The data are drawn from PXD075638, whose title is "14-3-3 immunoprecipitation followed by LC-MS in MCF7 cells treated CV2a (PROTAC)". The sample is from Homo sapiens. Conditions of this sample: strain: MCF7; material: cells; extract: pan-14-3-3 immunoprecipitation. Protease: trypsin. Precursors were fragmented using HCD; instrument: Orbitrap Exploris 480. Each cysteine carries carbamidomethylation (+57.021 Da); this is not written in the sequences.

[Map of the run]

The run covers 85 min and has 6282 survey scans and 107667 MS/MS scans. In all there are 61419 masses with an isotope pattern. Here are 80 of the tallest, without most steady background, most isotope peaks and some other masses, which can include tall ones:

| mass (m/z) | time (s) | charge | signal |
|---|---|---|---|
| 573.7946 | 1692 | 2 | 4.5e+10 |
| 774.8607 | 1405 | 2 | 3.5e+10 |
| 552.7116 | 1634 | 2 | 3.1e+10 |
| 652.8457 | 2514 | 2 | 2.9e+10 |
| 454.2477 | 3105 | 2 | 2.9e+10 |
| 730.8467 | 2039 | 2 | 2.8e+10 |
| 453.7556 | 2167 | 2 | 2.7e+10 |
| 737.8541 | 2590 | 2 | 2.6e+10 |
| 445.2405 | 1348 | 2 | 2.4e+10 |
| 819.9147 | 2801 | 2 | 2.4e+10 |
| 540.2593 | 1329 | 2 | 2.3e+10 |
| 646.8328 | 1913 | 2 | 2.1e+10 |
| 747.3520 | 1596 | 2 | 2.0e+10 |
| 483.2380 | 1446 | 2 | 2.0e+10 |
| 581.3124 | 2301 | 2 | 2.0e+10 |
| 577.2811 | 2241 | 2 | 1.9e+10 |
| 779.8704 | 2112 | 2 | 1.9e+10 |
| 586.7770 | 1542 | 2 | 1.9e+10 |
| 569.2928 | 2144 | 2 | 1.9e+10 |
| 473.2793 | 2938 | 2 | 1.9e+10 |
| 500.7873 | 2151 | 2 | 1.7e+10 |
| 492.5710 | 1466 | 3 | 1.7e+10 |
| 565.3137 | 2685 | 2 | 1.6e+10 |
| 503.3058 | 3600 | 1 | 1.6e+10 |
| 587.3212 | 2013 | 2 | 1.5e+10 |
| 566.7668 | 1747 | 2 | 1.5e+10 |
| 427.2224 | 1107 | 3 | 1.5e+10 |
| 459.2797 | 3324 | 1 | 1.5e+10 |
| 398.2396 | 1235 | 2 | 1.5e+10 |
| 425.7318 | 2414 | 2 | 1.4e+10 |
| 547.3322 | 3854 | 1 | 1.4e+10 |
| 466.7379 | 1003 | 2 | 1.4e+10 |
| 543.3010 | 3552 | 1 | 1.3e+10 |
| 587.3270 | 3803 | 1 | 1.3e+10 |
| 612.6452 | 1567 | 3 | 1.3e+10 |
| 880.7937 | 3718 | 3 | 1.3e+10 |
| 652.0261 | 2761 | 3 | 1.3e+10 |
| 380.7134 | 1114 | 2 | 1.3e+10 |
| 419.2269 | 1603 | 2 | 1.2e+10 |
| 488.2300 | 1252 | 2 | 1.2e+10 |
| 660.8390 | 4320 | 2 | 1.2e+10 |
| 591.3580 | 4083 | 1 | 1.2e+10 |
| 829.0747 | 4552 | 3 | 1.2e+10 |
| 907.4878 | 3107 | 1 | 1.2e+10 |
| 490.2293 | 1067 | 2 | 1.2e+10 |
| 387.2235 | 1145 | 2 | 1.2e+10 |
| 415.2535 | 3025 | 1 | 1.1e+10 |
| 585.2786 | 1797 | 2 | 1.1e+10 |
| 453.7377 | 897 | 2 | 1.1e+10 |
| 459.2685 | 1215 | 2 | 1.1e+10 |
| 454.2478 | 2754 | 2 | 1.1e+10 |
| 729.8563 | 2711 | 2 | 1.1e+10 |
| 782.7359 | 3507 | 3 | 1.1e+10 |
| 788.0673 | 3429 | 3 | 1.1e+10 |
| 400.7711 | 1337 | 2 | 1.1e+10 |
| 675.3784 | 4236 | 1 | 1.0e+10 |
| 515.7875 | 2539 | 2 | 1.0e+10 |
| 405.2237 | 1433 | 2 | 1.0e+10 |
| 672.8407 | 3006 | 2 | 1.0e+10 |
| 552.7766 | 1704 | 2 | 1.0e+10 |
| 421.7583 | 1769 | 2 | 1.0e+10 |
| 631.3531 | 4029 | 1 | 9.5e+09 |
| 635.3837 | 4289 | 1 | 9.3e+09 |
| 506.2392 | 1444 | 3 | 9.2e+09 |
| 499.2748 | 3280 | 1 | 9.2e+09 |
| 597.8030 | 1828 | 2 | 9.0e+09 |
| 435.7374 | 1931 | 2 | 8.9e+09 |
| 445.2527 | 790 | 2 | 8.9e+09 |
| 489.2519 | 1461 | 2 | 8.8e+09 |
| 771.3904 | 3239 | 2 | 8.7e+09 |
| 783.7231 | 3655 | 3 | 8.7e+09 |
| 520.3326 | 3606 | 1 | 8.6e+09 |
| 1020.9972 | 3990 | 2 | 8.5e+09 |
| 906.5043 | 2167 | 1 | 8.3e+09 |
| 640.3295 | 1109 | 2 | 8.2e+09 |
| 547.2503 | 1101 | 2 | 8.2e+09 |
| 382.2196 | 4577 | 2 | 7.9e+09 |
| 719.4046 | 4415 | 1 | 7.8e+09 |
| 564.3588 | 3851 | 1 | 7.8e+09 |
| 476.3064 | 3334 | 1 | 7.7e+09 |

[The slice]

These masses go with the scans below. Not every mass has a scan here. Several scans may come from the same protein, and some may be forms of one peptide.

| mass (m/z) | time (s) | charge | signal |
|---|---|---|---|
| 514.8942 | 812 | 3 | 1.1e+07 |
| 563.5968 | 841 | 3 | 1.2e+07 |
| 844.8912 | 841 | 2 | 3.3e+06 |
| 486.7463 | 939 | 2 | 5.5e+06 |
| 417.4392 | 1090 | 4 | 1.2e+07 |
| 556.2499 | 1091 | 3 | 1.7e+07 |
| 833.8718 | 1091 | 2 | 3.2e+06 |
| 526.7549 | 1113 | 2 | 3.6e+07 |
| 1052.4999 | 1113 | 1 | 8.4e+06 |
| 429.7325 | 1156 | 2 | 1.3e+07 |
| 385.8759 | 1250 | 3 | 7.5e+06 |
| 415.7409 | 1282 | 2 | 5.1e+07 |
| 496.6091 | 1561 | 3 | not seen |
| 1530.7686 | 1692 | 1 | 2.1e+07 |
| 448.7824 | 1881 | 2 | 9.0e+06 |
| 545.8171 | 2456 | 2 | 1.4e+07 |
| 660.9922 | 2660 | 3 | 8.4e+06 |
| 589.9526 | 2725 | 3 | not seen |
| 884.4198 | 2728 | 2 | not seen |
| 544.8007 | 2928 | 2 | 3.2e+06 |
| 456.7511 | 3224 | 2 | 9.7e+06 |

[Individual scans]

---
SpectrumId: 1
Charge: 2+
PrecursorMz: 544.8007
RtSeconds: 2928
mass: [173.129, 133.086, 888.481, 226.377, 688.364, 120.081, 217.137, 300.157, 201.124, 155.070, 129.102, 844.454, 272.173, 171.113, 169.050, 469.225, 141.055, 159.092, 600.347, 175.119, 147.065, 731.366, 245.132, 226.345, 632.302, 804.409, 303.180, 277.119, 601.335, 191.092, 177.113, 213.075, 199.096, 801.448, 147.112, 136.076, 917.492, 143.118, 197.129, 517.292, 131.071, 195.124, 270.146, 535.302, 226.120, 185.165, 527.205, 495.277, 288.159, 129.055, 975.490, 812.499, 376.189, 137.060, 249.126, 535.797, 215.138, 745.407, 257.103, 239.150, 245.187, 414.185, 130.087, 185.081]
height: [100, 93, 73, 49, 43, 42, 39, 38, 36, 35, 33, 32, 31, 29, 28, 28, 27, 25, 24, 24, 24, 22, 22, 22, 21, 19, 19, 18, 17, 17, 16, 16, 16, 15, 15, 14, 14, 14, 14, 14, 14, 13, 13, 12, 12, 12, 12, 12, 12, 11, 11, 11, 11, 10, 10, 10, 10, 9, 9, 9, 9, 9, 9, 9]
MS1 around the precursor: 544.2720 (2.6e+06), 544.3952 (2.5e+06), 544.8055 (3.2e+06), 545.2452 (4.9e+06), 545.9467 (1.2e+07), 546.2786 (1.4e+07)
Best candidate: SISLSSLEPR
Assignment confidence: 99%
Explained peaks:
- 173.129: a2
- 175.119: y1
- 201.124: b2
- 270.146: b3-H2O
- 272.173: y2
- 288.159: b3
- 535.797: prec-H2O(2+)
- 601.335: y5
- 688.364: y6
- 801.448: y7
- 888.481: y8

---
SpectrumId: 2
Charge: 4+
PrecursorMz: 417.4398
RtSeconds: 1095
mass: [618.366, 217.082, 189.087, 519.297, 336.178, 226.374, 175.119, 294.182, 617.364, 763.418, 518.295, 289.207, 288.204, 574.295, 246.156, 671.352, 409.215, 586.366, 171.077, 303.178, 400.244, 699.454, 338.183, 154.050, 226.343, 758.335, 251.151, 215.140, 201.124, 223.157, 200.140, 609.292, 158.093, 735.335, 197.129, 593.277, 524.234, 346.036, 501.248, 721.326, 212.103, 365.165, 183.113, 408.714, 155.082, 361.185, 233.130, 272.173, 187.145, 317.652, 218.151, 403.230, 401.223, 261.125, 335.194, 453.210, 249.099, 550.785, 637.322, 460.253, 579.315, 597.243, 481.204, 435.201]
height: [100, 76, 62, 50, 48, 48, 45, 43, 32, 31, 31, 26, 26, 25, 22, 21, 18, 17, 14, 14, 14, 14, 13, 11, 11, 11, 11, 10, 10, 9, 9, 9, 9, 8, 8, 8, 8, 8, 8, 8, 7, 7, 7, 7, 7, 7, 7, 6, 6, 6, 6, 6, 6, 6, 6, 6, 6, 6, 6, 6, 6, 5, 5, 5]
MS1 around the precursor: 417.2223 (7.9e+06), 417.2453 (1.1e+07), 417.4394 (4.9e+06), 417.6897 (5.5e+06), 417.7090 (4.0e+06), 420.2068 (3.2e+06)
Best candidate: YKEENNDHLDDFK
Assignment confidence: 90%
Explained peaks:
- 294.182: y2
- 409.215: y3
- 524.234: y4
- 637.322: y5

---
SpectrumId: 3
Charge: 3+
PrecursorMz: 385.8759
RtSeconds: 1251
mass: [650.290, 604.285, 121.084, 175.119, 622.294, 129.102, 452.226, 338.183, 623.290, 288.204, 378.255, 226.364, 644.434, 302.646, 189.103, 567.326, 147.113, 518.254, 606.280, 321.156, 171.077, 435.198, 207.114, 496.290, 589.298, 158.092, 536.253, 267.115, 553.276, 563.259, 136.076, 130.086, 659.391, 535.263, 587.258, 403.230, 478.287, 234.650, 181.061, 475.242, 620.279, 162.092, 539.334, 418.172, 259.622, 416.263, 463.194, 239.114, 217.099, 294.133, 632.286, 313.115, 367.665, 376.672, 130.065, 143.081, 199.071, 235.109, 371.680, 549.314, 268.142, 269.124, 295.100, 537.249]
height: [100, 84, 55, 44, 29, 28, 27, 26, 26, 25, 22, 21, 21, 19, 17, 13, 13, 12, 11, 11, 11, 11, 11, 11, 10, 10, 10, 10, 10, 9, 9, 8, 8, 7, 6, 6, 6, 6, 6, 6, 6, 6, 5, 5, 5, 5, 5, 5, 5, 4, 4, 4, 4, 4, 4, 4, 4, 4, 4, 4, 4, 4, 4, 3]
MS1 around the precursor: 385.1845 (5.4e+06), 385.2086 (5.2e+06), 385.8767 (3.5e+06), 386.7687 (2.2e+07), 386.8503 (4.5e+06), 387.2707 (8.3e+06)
Best candidate: ERPLAADDLR
Assignment confidence: 99%
Explained peaks:
- 158.092: y1-NH3
- 175.119: y1
- 268.142: b2-H2O
- 269.124: b2-NH3
- 288.204: y2
- 403.230: y3
- 496.290: b4
- 518.254: y4
- 539.334: a5
- 549.314: b5-H2O
- 567.326: b5
- 589.298: y5

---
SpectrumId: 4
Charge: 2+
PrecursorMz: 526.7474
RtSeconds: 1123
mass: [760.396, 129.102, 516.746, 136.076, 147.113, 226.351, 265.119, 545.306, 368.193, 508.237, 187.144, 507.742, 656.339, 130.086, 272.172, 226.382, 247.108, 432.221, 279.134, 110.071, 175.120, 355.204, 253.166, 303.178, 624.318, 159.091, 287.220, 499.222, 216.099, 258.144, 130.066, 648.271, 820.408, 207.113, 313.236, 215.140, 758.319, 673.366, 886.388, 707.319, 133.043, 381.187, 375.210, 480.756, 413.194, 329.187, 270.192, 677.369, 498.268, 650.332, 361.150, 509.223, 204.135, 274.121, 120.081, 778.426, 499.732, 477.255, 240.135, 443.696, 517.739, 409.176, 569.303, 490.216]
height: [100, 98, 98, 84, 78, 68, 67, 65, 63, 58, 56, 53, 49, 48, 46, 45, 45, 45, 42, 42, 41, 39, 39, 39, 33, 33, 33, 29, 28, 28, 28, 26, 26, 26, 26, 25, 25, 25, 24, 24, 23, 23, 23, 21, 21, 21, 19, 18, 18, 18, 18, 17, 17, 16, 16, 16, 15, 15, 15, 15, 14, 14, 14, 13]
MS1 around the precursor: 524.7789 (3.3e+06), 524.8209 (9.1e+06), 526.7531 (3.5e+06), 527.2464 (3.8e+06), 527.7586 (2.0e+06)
Best candidate: CNTTVCLGK
Assignment confidence: 90%
Explained peaks:
- 129.102: y1-H2O
- 130.086: y1-NH3
- 133.043: a1
- 147.113: y1
- 204.135: y2
- 477.255: y4
- 517.739: prec-H2O(2+)
- 677.369: y6
- 760.396: y7-H2O
- 778.426: y7

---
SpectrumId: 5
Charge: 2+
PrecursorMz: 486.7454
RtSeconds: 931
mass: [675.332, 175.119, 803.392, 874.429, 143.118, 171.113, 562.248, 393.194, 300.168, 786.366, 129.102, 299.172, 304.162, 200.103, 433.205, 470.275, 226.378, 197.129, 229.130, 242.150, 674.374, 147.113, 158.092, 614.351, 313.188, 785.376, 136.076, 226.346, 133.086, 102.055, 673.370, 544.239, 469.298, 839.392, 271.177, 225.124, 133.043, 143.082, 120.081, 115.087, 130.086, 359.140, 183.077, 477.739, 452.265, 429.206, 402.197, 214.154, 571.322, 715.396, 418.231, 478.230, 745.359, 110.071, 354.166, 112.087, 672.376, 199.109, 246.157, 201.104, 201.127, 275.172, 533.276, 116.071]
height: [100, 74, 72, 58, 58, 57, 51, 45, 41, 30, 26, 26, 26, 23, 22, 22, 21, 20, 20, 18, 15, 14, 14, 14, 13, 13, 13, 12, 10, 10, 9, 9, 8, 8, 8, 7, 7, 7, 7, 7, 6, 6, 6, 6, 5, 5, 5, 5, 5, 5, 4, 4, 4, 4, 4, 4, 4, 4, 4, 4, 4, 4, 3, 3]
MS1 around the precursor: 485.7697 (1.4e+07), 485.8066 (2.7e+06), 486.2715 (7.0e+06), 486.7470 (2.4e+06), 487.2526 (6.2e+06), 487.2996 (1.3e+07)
Best candidate: CPTPEIQK
Assignment confidence: 90%
Explained peaks:
- 102.055: Imm-E
- 129.102: y1-H2O
- 130.086: y1-NH3
- 133.043: a1
- 147.113: y1
- 275.172: y2
- 359.140: b3
- 477.739: prec-H2O(2+)
- 478.230: prec-NH3(2+)
- 614.351: y5
- 715.396: y6
Probable co-eluting peptide: VAQLEEER, 2+, precursor 487.25. Ions: b2 171.113, y1 175.119, b3 299.172, y2 304.162, y3 433.205, y4 562.248, y5 675.332, y6 803.392, y7 874.429

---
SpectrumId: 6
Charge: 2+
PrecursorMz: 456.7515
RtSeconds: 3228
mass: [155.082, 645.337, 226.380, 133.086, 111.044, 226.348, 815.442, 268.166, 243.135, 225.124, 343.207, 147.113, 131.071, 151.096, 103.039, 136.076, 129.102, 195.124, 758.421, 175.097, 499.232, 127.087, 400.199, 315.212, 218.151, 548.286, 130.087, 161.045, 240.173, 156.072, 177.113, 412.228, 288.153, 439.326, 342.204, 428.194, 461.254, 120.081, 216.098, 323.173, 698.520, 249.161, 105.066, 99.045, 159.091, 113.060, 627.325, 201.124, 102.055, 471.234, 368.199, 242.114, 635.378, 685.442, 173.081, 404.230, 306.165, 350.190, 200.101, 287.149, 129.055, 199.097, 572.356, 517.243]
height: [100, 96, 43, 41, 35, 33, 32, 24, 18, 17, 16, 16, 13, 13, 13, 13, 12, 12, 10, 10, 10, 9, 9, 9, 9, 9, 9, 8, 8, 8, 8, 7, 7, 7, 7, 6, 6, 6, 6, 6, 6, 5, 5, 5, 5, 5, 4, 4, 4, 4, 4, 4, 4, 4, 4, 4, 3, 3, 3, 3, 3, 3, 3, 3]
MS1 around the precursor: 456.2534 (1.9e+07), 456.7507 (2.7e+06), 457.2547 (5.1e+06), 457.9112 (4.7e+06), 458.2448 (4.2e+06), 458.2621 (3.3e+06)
Best candidate: PGLPSGWAK
Assignment confidence: 99%
Explained peaks:
- 127.087: a2
- 129.102: y1-H2O
- 130.087: y1-NH3
- 147.113: y1
- 155.082: b2
- 159.091: Imm-W
- 201.124: y2-NH3
- 218.151: y2
- 240.173: a3
- 242.114: internal PSG
- 268.166: b3
- 323.173: y6(2+)
- 404.230: y3
- 428.194: internal PSGW
- 461.254: y4
- 499.232: internal PSGWA
- 548.286: y5
- 627.325: y6-H2O
- 645.337: y6
- 758.421: y7
- 815.442: y8

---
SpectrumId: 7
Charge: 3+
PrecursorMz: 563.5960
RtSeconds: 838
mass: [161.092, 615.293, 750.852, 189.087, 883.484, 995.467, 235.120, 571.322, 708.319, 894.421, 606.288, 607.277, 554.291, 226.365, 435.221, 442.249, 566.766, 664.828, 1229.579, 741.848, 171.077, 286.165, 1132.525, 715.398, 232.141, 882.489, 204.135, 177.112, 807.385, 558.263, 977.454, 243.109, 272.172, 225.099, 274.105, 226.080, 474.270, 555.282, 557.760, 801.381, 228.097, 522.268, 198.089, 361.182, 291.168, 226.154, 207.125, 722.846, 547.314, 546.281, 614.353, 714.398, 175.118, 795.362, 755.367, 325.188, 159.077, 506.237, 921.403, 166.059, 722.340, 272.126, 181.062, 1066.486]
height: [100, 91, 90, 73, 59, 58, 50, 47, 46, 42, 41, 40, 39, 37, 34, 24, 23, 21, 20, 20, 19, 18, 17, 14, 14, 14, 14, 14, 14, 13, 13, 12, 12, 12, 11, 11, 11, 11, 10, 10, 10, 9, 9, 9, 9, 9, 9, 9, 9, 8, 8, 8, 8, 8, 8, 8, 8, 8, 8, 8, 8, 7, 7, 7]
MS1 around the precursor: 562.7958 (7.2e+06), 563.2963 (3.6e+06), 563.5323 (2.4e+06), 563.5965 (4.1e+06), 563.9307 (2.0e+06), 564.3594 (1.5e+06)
Best candidate: STGDVPHTSVTGDSGSGK
Assignment confidence: 99%
Explained peaks:
- 159.077: internal TG
- 161.092: a2
- 171.077: b2-H2O
- 189.087: b2
- 204.135: y2
- 207.125: internal PH-CO
- 228.097: b3-H2O
- 235.120: internal PH
- 272.126: internal GDV
- 274.105: internal TGD
- 291.168: y3
- 435.221: y5
- 522.268: internal PHTSV
- 557.760: y12-H2O(2+)
- 558.263: y12-H2O(2+) M+1
- 566.766: y12(2+)
- 606.288: y13-H2O(2+)
- 615.293: y13(2+)
- 664.828: y14(2+)
- 708.319: y8
- 722.340: y15(2+)
- 722.846: y15(2+) M+1
- 741.848: y16-H2O(2+)
- 750.852: y16(2+)
- 795.362: b8
- 801.381: y17(2+)
- 807.385: y9
- 894.421: y10
- 977.454: y11-H2O
- 995.467: y11
- 1132.525: y12
- 1229.579: y13

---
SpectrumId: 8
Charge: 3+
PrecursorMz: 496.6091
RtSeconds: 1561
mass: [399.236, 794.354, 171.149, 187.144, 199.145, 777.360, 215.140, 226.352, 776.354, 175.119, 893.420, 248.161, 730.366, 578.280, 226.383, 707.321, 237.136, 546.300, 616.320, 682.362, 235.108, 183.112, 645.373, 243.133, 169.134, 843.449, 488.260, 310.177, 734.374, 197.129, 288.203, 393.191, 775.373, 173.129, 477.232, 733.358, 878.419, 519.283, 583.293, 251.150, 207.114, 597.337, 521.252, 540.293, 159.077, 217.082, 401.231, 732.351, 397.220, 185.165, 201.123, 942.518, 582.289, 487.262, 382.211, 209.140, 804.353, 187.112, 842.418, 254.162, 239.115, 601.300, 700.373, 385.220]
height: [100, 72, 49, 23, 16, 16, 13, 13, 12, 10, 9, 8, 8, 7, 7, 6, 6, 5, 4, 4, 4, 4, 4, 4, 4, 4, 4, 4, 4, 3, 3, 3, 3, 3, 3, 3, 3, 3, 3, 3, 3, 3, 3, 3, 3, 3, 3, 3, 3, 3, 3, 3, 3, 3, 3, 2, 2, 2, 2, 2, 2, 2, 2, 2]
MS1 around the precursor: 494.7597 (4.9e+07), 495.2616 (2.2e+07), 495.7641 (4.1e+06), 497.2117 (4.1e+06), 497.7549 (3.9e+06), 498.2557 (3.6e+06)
Best candidate: RPFSQNLVHVYK
Assignment confidence: 90%
Explained peaks:
- 237.136: b2-NH3
- 254.162: b2
- 310.177: y2
- 401.231: b3
- 488.260: b4
- 540.293: b9(2+)
- 546.300: y4
- 616.320: b5
- 645.373: y5
- 730.366: b6
- 843.449: b7
- 942.518: b8

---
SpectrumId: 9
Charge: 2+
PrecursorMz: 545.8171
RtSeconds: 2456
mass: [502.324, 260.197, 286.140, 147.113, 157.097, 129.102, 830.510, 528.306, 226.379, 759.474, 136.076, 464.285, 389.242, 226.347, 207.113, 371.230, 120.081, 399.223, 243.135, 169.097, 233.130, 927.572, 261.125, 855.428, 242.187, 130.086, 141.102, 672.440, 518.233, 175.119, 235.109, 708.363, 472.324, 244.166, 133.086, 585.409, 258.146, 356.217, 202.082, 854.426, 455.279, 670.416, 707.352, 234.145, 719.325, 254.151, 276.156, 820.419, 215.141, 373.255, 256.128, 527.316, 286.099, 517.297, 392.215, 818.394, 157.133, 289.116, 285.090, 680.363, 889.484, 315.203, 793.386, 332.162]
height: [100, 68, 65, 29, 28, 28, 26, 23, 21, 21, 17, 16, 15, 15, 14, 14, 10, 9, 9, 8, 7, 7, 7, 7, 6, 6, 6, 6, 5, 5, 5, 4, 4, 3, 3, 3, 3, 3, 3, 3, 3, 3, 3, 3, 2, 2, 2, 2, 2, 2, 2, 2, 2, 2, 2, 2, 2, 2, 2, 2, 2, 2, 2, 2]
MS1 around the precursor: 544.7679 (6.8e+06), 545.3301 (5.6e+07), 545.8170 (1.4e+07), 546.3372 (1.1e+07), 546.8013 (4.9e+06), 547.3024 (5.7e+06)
Best candidate: YPASSLVVVR
Assignment confidence: 99%
Explained peaks:
- 136.076: Imm-Y
- 175.119: y1
- 233.130: a2
- 256.128: internal PAS
- 261.125: b2
- 332.162: b3
- 373.255: y3
- 455.279: y9-H2O(2+)
- 464.285: y9(2+)
- 472.324: y4
- 585.409: y5
- 672.440: y6
- 759.474: y7
- 830.510: y8
- 927.572: y9

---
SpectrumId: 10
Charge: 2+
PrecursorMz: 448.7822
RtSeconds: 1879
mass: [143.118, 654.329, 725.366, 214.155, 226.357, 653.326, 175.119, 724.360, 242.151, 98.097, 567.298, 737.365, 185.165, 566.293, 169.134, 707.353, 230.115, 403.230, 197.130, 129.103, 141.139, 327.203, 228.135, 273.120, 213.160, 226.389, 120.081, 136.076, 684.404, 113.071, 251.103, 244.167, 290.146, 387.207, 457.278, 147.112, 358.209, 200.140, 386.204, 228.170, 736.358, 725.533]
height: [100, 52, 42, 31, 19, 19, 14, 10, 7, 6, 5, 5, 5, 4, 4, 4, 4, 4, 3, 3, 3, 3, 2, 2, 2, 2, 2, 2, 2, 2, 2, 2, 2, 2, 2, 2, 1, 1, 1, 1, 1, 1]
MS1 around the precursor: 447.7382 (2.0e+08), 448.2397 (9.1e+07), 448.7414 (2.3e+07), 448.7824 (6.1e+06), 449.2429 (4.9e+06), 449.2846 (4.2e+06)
Best candidate: VLNIVKPN
Assignment confidence: 65%
Alternative assignments: anything else, 35%
Explained peaks:
- 185.165: a2
- 213.160: b2
- 230.115: y2
- 327.203: b3
- 358.209: y3
- 457.278: y4
- 684.404: y6

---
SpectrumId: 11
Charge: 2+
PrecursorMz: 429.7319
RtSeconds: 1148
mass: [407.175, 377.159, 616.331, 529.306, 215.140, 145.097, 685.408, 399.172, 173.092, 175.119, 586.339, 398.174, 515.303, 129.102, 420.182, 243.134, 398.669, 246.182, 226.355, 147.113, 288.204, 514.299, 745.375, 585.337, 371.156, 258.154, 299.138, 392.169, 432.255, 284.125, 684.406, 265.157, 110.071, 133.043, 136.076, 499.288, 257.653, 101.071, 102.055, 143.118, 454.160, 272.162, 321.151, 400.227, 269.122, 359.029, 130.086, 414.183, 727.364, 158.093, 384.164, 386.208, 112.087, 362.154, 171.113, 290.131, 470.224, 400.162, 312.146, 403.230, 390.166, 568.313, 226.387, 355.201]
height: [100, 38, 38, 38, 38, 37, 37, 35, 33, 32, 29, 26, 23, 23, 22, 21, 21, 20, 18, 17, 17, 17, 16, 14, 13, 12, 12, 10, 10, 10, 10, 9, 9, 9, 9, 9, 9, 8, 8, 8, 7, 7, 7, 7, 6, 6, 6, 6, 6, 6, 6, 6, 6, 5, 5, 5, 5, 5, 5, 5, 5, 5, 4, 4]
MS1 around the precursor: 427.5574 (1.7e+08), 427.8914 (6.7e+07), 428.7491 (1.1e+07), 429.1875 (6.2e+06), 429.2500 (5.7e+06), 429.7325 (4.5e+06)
Best candidate: LESPADVK
Assignment confidence: 99%
Explained peaks:
- 102.055: Imm-E
- 129.102: y1-H2O
- 130.086: y1-NH3
- 147.113: y1
- 215.140: a2
- 243.134: b2
- 246.182: y2
- 284.125: internal PAD
- 371.156: internal SPAD
- 616.331: y6
- 727.364: y7-H2O
- 745.375: y7
Probable co-eluting peptide: TAVAPIER, 2+, precursor 428.75. Ions: b2 173.092, y1 175.119, b3 272.162, y4 514.299, y5 585.337, y6 684.406

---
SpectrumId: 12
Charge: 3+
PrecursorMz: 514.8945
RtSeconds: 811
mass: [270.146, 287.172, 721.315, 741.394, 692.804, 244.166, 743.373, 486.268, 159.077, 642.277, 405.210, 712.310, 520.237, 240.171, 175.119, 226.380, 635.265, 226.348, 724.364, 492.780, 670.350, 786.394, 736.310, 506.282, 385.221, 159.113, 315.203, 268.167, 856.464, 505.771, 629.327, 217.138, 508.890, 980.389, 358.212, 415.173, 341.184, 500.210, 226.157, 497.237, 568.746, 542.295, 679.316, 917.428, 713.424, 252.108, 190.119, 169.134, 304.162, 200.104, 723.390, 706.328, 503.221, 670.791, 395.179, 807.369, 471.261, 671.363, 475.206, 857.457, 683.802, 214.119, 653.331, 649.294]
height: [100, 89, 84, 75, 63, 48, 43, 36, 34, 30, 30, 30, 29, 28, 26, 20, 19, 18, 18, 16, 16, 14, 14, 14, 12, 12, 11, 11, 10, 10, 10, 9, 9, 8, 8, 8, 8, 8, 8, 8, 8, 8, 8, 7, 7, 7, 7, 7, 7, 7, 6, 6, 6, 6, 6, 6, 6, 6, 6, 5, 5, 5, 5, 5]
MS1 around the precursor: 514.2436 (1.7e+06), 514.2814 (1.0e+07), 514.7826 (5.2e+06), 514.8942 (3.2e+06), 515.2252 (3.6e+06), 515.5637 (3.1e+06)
Best candidate: TGTFREDTDDTER
Assignment confidence: 99%
Explained peaks:
- 159.077: b2
- 175.119: y1
- 252.108: y4-NH3(2+)
- 304.162: y2
- 395.179: b7-H2O(2+)
- 405.210: y3
- 503.221: b9-H2O(2+)
- 508.890: prec-H2O(3+)
- 520.237: y4
- 568.746: y9(2+)
- 635.265: y5
- 642.277: y10(2+)
- 683.802: y11-H2O(2+)
- 692.804: y11(2+)
- 712.310: y12-H2O(2+)
- 721.315: y12(2+)
- 736.310: y6
- 807.369: b7
- 980.389: y8

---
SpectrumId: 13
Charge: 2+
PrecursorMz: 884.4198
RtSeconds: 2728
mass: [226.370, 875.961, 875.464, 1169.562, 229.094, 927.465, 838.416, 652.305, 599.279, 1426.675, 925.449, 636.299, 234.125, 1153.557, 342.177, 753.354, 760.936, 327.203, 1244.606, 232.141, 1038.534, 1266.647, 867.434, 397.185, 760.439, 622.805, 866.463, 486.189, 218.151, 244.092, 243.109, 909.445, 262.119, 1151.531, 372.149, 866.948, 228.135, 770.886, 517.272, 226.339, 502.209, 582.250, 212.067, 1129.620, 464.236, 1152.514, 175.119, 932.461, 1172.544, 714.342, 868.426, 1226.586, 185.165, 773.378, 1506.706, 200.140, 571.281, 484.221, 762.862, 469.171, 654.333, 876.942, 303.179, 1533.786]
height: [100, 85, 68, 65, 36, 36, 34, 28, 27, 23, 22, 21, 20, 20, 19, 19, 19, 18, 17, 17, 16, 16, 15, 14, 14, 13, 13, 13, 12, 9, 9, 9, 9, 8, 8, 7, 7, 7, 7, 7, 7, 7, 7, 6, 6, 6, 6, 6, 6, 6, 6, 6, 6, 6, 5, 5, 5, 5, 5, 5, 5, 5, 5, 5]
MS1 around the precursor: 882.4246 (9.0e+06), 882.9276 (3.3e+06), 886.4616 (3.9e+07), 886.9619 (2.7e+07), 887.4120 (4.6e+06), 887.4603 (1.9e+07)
Best candidate: NNICLDLSPSHGLDGR
Assignment confidence: 90%
Explained peaks:
- 175.119: y1
- 212.067: b2-NH3
- 229.094: b2
- 232.141: y2
- 342.177: b3
- 502.209: b4
- 517.272: y5
- 654.333: y6
- 838.416: y8
- 925.449: y9
- 1038.534: y10
- 1153.557: y11
- 1266.647: y12
- 1426.675: y13

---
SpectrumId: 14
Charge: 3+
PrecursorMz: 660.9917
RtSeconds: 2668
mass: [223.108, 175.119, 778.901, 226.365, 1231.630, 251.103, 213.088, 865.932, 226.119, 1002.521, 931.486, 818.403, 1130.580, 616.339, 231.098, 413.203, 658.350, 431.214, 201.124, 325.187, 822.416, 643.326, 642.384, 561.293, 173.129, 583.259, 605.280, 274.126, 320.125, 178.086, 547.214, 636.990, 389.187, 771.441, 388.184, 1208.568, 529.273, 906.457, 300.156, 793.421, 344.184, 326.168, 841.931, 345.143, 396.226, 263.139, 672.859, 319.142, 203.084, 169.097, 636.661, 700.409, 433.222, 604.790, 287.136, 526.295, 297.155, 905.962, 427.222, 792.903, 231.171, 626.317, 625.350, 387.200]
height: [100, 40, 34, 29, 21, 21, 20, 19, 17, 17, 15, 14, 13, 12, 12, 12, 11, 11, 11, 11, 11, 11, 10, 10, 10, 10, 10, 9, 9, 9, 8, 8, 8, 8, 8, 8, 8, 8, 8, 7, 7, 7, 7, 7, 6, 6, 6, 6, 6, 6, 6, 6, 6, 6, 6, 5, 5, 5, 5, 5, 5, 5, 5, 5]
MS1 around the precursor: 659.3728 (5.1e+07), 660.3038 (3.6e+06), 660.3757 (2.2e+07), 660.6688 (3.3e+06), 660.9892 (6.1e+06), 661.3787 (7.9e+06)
Best candidate: SYSSPDITQAIQEEEKR
Assignment confidence: 99%
Explained peaks:
- 175.119: y1
- 213.088: internal PD
- 223.108: a2
- 251.103: b2
- 320.125: b3-H2O
- 413.203: internal SPDI
- 427.222: internal PDIT
- 626.317: internal PDITQA
- 672.859: y11(2+)
- 778.901: y13(2+)
- 818.403: y6
- 822.416: y14(2+)
- 865.932: y15(2+)
- 931.486: y7
- 1002.521: y8
- 1130.580: y9
- 1231.630: y10

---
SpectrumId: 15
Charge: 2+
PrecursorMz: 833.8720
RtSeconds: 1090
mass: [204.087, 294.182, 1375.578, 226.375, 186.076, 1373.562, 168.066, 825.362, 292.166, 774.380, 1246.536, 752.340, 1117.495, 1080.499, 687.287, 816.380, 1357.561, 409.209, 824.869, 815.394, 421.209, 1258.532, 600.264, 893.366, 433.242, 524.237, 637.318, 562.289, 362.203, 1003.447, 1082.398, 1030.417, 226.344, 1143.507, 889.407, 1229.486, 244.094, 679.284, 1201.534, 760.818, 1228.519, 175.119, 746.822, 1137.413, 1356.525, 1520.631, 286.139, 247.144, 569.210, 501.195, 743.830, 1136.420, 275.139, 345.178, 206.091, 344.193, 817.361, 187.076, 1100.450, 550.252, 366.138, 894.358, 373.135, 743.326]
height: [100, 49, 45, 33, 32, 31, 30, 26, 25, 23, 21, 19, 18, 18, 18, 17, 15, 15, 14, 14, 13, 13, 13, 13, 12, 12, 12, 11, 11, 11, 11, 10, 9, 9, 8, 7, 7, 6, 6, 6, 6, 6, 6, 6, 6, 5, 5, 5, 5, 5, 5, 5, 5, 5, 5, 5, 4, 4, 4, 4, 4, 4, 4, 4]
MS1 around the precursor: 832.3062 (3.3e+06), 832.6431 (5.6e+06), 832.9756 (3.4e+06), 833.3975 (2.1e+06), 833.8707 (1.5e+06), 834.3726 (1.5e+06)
The same neutral mass as scan 2, in a different charge state and at about the same time. Shared peaks include that scan's y2, y3, y4 and y5.
Best candidate: YKEENNDHLDDFK
Assignment confidence: 99%
Explained peaks:
- 244.094: internal EN
- 275.139: b2-NH3
- 292.166: b2
- 294.182: y2
- 373.135: internal EEN
- 409.209: y3
- 421.209: b3
- 524.237: y4
- 550.252: b4
- 637.318: y5
- 679.284: y11-H2O(2+)
- 687.287: b11(2+)
- 743.830: y12-NH3(2+)
- 752.340: y12(2+)
- 760.818: b12(2+)
- 774.380: y6
- 824.869: prec-H2O(2+)
- 825.362: prec-NH3(2+)
- 889.407: y7
- 893.366: b7
- 1003.447: y8
- 1030.417: b8
- 1117.495: y9
- 1143.507: b9
- 1228.519: y10-H2O
- 1246.536: y10
- 1258.532: b10
- 1356.525: b11-NH3
- 1357.561: y11-H2O
- 1373.562: b11
- 1375.578: y11
- 1520.631: b12

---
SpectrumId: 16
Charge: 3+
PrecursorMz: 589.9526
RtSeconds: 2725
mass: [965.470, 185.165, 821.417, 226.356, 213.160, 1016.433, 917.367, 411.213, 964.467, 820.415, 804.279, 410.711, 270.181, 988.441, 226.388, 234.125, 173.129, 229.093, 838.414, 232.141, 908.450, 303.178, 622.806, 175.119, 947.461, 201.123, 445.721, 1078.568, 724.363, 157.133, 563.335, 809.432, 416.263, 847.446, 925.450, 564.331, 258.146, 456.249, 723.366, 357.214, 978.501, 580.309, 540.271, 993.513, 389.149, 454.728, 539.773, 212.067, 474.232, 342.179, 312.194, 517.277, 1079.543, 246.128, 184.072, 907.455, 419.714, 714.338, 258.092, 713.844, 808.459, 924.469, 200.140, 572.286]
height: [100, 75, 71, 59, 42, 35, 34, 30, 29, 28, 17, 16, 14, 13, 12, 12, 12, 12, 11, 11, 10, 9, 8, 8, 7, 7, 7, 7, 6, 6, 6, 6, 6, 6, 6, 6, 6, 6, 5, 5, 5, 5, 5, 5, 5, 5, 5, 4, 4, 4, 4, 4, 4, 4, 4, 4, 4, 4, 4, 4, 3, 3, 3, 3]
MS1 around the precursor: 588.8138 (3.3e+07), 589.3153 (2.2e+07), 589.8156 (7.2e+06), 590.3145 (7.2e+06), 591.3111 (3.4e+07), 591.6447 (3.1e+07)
Same neutral mass as scan 13, at another charge and at about the same time. Recurring here: scan 13's b2, b3, y1, y2, y5, y8 and y9.
Best candidate: NNICLDLSPSHGLDGR
Assignment confidence: 90%
Explained peaks:
- 175.119: y1
- 212.067: b2-NH3
- 229.093: b2
- 232.141: y2
- 342.179: b3
- 410.711: y8-H2O(2+)
- 419.714: y8(2+)
- 517.277: y5
- 713.844: y13(2+)
- 820.415: y8-H2O
- 838.414: y8
- 925.450: y9

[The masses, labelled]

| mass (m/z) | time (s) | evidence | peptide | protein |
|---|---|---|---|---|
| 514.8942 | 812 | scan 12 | TGTFREDTDDTER | USP8 |
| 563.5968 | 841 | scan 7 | STGDVPHTSVTGDSGSGK | USP8 |
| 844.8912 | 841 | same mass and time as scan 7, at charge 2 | STGDVPHTSVTGDSGSGK | USP8 |
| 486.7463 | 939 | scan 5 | CPTPEIQK | USP8 |
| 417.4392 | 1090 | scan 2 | YKEENNDHLDDFK | USP8 |
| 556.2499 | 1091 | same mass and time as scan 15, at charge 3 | YKEENNDHLDDFK | USP8 |
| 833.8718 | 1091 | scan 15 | YKEENNDHLDDFK | USP8 |
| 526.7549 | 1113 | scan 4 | CNTTVCLGK | SCYL1 |
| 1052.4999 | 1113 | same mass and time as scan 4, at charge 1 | CNTTVCLGK | SCYL1 |
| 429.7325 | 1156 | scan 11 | LESPADVK | NBEAL2 |
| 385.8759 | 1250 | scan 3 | ERPLAADDLR | NBEAL2 |
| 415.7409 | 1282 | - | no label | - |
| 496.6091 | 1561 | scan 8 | RPFSQNLVHVYK | NBEAL2 |
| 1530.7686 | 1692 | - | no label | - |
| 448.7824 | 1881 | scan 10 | VLNIVKPN (uncertain) | TAMM41, if the peptide is right |
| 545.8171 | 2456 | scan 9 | YPASSLVVVR | TMEM59 |
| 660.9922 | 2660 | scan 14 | SYSSPDITQAIQEEEKR | USP8 |
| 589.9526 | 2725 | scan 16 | NNICLDLSPSHGLDGR | NBEAL2 |
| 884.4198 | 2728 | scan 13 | NNICLDLSPSHGLDGR | NBEAL2 |
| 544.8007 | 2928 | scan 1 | SISLSSLEPR | NBEAL2 |
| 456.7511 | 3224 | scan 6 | PGLPSGWAK | USP8 |

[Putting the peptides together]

- Scans 1, 3, 8, 11, 13 and 16: 5 peptides of Neurobeachin-like protein 2 (NBEAL2, Q6ZNJ1). These scans cover residues 37-46, 689-700, 856-871, 1078-1087 and 2206-2213 of its 2754 residues.
- Scans 2, 5, 6, 7, 12, 14 and 15: 6 peptides of Ubiquitin carboxyl-terminal hydrolase 8 (USP8, P40818). These scans cover residues 575-582, 584-601, 616-628, 649-657, 716-732 and 893-905 of its 1118 residues.